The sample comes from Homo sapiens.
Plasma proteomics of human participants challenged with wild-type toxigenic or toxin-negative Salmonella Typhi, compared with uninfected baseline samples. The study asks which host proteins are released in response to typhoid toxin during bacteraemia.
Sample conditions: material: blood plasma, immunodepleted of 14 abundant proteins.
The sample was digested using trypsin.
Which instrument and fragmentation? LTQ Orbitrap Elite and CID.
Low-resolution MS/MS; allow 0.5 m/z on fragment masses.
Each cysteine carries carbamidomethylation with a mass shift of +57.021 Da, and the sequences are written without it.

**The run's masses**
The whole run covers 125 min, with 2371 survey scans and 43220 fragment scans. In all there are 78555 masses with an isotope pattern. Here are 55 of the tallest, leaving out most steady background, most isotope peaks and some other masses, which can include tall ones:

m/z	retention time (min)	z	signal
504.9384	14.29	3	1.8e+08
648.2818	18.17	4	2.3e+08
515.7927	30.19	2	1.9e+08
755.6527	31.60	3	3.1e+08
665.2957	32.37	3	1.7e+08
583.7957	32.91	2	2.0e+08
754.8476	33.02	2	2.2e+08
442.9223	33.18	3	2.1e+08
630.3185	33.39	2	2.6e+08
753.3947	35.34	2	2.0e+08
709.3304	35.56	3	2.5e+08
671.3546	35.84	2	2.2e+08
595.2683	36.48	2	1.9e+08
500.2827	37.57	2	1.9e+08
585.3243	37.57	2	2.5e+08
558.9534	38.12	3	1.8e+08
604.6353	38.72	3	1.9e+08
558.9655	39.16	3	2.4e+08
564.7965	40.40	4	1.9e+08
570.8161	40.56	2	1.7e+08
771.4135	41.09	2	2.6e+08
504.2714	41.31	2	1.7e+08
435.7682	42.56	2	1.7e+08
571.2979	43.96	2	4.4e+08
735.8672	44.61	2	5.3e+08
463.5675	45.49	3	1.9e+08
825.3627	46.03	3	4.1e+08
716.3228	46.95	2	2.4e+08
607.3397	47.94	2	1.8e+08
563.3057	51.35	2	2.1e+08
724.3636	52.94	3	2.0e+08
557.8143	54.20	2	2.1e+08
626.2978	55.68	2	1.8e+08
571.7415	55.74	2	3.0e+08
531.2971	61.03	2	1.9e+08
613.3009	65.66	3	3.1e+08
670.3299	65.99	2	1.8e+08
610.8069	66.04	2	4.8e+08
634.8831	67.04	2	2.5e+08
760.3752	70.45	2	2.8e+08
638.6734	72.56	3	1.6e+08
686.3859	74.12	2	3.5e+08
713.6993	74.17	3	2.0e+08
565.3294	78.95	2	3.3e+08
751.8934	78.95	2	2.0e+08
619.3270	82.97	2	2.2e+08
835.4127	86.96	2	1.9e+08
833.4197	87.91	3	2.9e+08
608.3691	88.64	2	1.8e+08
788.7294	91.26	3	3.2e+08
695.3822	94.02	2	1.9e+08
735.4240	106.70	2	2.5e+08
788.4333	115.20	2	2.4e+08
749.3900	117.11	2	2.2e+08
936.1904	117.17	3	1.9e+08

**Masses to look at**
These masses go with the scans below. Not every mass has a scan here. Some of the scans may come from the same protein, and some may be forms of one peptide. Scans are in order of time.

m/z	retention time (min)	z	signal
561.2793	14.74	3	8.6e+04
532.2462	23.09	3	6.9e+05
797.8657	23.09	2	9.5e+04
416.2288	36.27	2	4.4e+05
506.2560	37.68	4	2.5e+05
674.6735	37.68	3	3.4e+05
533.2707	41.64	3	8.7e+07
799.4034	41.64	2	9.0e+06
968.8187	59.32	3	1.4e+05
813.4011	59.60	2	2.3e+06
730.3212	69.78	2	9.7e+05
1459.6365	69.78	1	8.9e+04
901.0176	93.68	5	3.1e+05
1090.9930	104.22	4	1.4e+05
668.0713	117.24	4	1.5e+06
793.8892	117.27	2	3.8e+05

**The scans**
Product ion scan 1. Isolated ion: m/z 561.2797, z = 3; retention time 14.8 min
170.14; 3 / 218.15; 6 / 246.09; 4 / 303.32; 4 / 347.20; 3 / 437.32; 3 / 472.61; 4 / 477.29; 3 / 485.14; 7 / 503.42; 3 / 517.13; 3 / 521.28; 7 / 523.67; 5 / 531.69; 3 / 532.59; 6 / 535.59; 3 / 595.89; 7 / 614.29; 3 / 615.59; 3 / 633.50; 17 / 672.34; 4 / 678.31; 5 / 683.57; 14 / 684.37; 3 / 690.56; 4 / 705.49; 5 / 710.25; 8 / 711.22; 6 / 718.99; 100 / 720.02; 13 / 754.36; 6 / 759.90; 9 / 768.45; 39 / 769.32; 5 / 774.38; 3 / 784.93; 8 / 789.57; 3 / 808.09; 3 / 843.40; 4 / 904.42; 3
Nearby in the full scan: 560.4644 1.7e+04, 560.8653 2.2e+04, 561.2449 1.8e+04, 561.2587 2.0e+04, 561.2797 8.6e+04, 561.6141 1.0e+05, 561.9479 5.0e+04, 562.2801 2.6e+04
Peptide: NMATRPYSIHAHGVQ
Reliability: low, 50%
Could also be: other - low, 50%
Protein: Ceruloplasmin (CP, P00450), if the peptide is right
Matched peaks:
303.32  y3+
683.57  y12++
690.56  b12++
768.45  b14++
218.15  a2+
718.99  y13++ or b13++

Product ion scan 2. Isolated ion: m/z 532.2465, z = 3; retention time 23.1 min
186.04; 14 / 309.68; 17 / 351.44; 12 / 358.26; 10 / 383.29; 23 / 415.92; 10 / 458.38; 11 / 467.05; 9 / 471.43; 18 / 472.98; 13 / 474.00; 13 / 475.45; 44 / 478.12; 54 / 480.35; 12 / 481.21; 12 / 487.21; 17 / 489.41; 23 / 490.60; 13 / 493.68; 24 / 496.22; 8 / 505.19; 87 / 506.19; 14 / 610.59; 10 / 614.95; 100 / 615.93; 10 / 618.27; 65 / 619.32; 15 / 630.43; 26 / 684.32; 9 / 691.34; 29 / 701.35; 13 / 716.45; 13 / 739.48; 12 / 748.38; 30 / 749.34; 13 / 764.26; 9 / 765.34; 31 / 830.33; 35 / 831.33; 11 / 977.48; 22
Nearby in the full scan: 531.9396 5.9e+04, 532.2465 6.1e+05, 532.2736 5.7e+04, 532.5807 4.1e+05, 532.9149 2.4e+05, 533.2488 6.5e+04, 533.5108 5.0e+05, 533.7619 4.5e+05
Peptide: VNKDDEEFIES[Formyl]NK
Reliability: high, 85%
Could also be: other - very low, 15%
Protein: Ceruloplasmin (CP, P00450)
Matched peaks:
505.19  y4+
618.27  y5+
309.68  y5++
765.34  y6+
383.29  y6++
691.34  y11++
748.38  y12++
701.35  b6+
351.44  b6++
830.33  b7+
415.92  b7++
977.48  b8+
489.41  b8++
610.59  b10++
487.21  y4-H2O+
739.48  y12-H2O++
480.35  b8-H2O++
186.04  a2+
506.19  y4+ isotope
619.32  y5+ isotope
831.33  b7+ isotope

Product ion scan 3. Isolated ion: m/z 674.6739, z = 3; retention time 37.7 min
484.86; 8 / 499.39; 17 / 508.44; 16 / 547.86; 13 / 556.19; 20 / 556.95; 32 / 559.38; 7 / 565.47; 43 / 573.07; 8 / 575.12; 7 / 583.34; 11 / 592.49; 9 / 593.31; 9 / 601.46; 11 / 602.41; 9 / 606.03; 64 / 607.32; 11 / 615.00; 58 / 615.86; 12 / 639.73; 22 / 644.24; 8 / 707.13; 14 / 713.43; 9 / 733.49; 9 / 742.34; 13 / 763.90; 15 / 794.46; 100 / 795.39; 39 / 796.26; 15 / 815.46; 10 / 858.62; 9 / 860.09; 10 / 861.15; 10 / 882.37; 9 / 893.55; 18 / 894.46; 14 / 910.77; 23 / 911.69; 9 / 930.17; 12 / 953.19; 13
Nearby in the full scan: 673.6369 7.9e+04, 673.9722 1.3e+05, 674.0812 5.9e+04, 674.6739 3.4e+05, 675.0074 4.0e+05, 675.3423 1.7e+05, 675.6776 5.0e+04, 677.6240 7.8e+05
Peptide: ELHHLQEQNVSNAFLDK
Reliability: high, 90%
Could also be: none
Protein: Ceruloplasmin (CP, P00450)
Matched peaks:
794.46  y7+
893.55  y8+
508.44  b8++
565.47  b9++
615.00  b10++
559.38  y10-H2O++
606.03  b10-H2O++
499.39  b8-H2O++ or b4-H2O+
795.39  y7+ isotope

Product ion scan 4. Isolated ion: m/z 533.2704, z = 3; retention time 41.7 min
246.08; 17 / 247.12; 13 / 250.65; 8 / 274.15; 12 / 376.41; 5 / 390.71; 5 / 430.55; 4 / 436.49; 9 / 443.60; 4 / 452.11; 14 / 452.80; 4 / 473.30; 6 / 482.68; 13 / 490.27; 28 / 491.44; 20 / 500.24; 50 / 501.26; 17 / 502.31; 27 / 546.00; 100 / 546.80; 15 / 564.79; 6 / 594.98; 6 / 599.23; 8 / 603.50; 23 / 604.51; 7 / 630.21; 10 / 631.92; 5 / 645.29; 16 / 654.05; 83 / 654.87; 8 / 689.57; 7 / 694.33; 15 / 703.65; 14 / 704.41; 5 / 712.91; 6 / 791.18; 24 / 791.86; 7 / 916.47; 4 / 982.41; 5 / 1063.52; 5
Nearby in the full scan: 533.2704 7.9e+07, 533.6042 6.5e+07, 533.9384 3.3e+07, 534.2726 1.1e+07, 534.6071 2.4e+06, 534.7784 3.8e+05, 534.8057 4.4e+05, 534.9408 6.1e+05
Peptide: QYTDSTFRVPVER
Reliability: very high, 99%
Could also be: none
Protein: Ceruloplasmin (CP, P00450)
Matched peaks:
500.24  y4+
250.65  y4++
599.23  y5+
452.11  y7++
502.31  y8++
546.00  y9++
603.50  y10++
654.05  y11++
436.49  y11+++
274.15  b2-H2O+
490.27  b4-H2O+
982.41  b8-NH3+
645.29  y11-NH3++ or y11-H2O++
501.26  y4+ isotope

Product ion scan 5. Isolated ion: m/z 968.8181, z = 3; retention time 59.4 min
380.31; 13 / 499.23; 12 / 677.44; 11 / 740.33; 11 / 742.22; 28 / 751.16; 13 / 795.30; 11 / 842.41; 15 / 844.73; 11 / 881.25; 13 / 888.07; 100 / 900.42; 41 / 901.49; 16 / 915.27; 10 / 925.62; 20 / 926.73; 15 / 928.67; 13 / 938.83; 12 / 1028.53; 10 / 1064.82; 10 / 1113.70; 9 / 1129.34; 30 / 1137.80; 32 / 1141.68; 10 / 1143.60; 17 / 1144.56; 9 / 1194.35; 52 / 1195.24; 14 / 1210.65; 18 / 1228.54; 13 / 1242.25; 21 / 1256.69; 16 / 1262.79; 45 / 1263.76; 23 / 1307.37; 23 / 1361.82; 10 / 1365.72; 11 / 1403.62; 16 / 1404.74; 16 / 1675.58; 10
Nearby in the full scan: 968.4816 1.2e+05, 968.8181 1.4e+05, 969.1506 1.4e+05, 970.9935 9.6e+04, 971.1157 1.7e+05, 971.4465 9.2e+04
Peptide: ELHHLQEQNVSNAFLDKGEFYIGSK isolated at M+1
Reliability: very high, 98%
Could also be: none
Protein: Ceruloplasmin (CP, P00450)
Matched peaks:
900.42  y8+
1028.53  y9+
1143.60  y10+
1256.69  y11+
1403.62  y12+
795.30  y14++
1675.58  y15+
1137.80  y20++
1194.35  y21++
1262.79  y22++
842.41  y22+++
925.62  y24+++
380.31  b3+
1228.54  b10+
751.16  b13++
881.25  b15++
938.83  b16++
1307.37  b22++
499.23  b4-H2O+
740.33  b6-H2O+
1210.65  b10-H2O+
742.22  b13-H2O++ or b13-NH3++
888.07  y16++ or y23+++
1129.34  b9+ or y20-NH3++
901.49  y8+ isotope
1144.56  y10+ isotope
1404.74  y12+ isotope

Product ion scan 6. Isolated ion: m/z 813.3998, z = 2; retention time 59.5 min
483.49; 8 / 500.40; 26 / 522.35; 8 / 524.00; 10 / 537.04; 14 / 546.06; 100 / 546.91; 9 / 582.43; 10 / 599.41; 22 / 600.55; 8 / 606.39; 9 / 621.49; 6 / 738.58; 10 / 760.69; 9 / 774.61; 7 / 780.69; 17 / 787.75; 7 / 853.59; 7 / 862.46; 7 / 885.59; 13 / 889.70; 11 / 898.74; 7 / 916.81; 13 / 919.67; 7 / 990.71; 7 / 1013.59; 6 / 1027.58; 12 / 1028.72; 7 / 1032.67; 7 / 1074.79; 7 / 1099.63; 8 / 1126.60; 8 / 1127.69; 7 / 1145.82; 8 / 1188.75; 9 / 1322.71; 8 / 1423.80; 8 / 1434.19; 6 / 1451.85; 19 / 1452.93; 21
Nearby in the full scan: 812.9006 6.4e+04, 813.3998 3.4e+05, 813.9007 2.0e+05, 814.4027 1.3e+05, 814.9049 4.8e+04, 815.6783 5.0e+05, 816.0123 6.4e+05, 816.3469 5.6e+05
Peptide: [Formyl]-QYTDSTFRVPVER
Reliability: low, 40%
Could also be: other - low, 60%
Protein: Ceruloplasmin (CP, P00450), if the peptide is right
Matched peaks:
500.40  y4+
599.41  y5+
546.06  y9++
1027.58  b8+
1126.60  b9+
1322.71  b11+
582.43  y5-NH3+
738.58  y6-NH3+
885.59  y7-NH3+
537.04  y9-H2O++
1188.75  y10-NH3+
606.39  b5-NH3+
853.59  b7-H2O+
1423.80  a12+
1451.85  b12+ or y12-H2O+
600.55  y5+ isotope
1028.72  b8+ isotope
1127.69  b9+ isotope

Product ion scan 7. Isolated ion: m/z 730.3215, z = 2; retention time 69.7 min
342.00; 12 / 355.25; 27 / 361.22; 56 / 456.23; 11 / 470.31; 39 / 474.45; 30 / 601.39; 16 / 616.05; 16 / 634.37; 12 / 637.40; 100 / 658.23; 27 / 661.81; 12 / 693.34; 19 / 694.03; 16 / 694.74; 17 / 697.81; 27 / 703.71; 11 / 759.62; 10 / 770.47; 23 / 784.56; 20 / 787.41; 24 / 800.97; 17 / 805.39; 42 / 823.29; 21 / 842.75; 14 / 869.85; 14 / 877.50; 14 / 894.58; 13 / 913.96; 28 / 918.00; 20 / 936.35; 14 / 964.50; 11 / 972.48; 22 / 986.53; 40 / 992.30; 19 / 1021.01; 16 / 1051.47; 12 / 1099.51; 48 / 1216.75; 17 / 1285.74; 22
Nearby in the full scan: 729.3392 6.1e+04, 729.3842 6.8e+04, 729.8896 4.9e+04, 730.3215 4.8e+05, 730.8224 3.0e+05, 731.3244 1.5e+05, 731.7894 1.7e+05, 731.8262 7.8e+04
Peptide: [Formyl]-QSEDSTFYLGER
Reliability: high, 90%
Could also be: none
Protein: Ceruloplasmin (CP, P00450)
Matched peaks:
361.22  y3+
474.45  y4+
637.40  y5+
784.56  y6+
972.48  y8+
1216.75  y10+
823.29  b7+
986.53  b8+
1099.51  b9+
355.25  b3-H2O+
470.31  b4-H2O+
658.23  b6-H2O+
805.39  b7-H2O+
1285.74  b11+ or y11-H2O+

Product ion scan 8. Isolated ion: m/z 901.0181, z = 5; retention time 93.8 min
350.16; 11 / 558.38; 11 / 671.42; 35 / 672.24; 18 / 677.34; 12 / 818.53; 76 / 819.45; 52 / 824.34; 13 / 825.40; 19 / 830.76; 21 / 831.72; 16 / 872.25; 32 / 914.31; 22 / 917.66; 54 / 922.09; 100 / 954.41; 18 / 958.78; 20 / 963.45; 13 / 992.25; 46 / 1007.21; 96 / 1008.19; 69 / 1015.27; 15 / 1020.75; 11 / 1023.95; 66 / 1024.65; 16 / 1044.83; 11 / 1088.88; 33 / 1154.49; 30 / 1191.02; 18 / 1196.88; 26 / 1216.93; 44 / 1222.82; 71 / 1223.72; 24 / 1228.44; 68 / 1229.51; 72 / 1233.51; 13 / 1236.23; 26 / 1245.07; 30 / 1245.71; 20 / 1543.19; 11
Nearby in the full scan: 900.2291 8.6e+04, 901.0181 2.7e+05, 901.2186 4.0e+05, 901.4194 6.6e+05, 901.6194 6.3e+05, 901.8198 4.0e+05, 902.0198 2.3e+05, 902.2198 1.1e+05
Peptide: RDTANLFPQTSLTLHMWPDTEGTFNVECLTTDHYTGGM[Oxidation]K
Reliability: high, 90%
Could also be: none
Protein: Ceruloplasmin (CP, P00450)
Matched peaks:
1023.95  y18++
1088.88  y19++
1196.88  y21++
1245.07  y22++
830.76  y22+++
558.38  b5+
671.42  b6+
818.53  b7+
914.31  b16++
1007.21  b17++
1228.44  b21++
872.25  b23+++
992.25  b26+++
1236.23  y22-H2O++
1154.49  b20-H2O++
1543.19  b27-NH3++ or b27-H2O++

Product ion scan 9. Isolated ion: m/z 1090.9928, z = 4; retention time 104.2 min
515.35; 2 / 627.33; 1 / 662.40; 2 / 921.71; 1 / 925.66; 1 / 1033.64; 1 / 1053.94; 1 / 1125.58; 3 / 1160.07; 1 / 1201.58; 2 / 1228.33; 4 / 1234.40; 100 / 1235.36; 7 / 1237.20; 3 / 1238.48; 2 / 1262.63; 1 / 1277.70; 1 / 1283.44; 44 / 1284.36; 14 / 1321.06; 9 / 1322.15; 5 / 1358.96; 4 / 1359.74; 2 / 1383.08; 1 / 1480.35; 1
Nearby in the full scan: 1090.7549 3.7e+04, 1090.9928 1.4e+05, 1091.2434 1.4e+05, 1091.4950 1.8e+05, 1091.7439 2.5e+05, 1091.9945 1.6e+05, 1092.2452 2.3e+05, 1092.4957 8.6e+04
Peptide: DTANLFPQTSLTLHMW[Dioxidation]PDTEGTFNVECLTTDHYTGGMK
Reliability: very low, 20%
Could also be: DTANLFPQTSLTLHM[Dioxidation]WPDTEGTFNVECLTTDHYTGGMK - very low, 10%; DTANLFPQTSLTLHMWPDTEGTFNVECLTTDHYTGGM[Dioxidation]K - very low, 10%; other - low, 60%
The fragments leave the site open.
Protein: Ceruloplasmin (CP, P00450), if the peptide is right
Matched peaks for the leading candidate:
1237.20  y22++
1125.58  y29+++
1321.06  y34+++
1358.96  y35+++

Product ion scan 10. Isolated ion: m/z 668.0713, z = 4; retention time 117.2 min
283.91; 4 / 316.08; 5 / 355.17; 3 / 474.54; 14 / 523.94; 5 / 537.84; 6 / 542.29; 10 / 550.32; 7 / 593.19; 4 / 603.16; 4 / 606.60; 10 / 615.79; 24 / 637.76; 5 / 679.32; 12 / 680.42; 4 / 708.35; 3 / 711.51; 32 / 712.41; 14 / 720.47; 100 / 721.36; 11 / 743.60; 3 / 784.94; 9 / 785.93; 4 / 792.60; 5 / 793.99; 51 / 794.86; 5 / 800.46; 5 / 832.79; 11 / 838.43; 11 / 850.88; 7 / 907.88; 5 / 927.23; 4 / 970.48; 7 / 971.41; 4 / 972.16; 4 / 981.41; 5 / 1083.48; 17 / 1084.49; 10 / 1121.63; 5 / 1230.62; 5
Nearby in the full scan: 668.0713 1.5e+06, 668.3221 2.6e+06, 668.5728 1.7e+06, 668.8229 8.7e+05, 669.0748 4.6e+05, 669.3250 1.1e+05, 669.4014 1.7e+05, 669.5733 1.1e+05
Peptide: GVYSSDVFDIFPGTYQTLEMFPR
Reliability: high, 90%
Could also be: none
Protein: Ceruloplasmin (CP, P00450)
Matched peaks:
550.32  y4+
679.32  y5+
720.47  y12++
793.99  y13++
907.88  y15++
981.41  y16++
708.35  b7+
970.48  b9+
1083.48  b10+
542.29  b10++
1230.62  b11+
615.79  b11++
743.60  b14++
711.51  y12-H2O++
784.94  y13-H2O++
838.43  b8-NH3+
680.42  y5+ isotope
971.41  b9+ isotope
1084.49  b10+ isotope

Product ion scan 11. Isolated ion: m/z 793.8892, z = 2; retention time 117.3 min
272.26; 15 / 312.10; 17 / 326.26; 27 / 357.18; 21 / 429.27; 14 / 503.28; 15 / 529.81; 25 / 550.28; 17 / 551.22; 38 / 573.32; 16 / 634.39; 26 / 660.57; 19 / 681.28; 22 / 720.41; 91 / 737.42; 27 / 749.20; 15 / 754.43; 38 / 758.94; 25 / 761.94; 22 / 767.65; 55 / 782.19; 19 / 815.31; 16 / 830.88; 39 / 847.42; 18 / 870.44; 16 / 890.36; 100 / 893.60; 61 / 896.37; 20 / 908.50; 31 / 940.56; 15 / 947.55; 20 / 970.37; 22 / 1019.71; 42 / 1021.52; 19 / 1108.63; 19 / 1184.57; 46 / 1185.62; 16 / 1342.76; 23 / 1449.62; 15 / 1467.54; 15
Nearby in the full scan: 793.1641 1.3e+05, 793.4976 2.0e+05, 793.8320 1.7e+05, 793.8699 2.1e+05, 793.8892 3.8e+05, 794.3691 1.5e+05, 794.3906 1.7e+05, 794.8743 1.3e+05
Peptide: FPGTYQTLEMFPR
Reliability: very high, 99%
Could also be: none
Protein: Ceruloplasmin (CP, P00450)
Matched peaks:
272.26  y2+
550.28  y4+
893.60  y7+
1021.52  y8+
1184.57  y9+
1342.76  y11+
720.41  y12++
908.50  b8+
634.39  y10-H2O++
890.36  b8-H2O+
1185.62  y9+ isotope

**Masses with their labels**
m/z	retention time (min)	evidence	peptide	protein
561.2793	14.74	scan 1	NMATRPYSIHAHGVQ (only a guess)	CP, if the peptide is right
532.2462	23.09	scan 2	VNKDDEEFIES[Formyl]NK	CP
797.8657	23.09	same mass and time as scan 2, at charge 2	VNKDDEEFIES[Formyl]NK	CP
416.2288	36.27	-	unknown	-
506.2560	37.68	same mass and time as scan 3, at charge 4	ELHHLQEQNVSNAFLDK	CP
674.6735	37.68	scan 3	ELHHLQEQNVSNAFLDK	CP
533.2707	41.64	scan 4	QYTDSTFRVPVER	CP
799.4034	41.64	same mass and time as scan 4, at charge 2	QYTDSTFRVPVER	CP
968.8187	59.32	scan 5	ELHHLQEQNVSNAFLDKGEFYIGSK isolated at M+1	CP
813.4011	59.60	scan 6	[Formyl]-QYTDSTFRVPVER (only a guess)	CP, if the peptide is right
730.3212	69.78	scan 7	[Formyl]-QSEDSTFYLGER	CP
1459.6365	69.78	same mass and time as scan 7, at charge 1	[Formyl]-QSEDSTFYLGER	CP
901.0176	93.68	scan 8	RDTANLFPQTSLTLHMWPDTEGTFNVECLTTDHYTGGM[Oxidation]K	CP
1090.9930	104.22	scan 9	DTANLFPQTSLTLHMW[Dioxidation]PDTEGTFNVECLTTDHYTGGMK (only a guess)	CP, if the peptide is right
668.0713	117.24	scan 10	GVYSSDVFDIFPGTYQTLEMFPR	CP
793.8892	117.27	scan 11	FPGTYQTLEMFPR	CP

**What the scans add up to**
- Scans 2, 3, 4, 5, 7, 8, 10 and 11: 8 peptides of Ceruloplasmin (CP, P00450). These scans cover residues 672-710, 721-732, 754-778, 786-798, 945-957 and 1009-1031 of its 1065 residues. Scans 1, 6 and 9 may belong here too.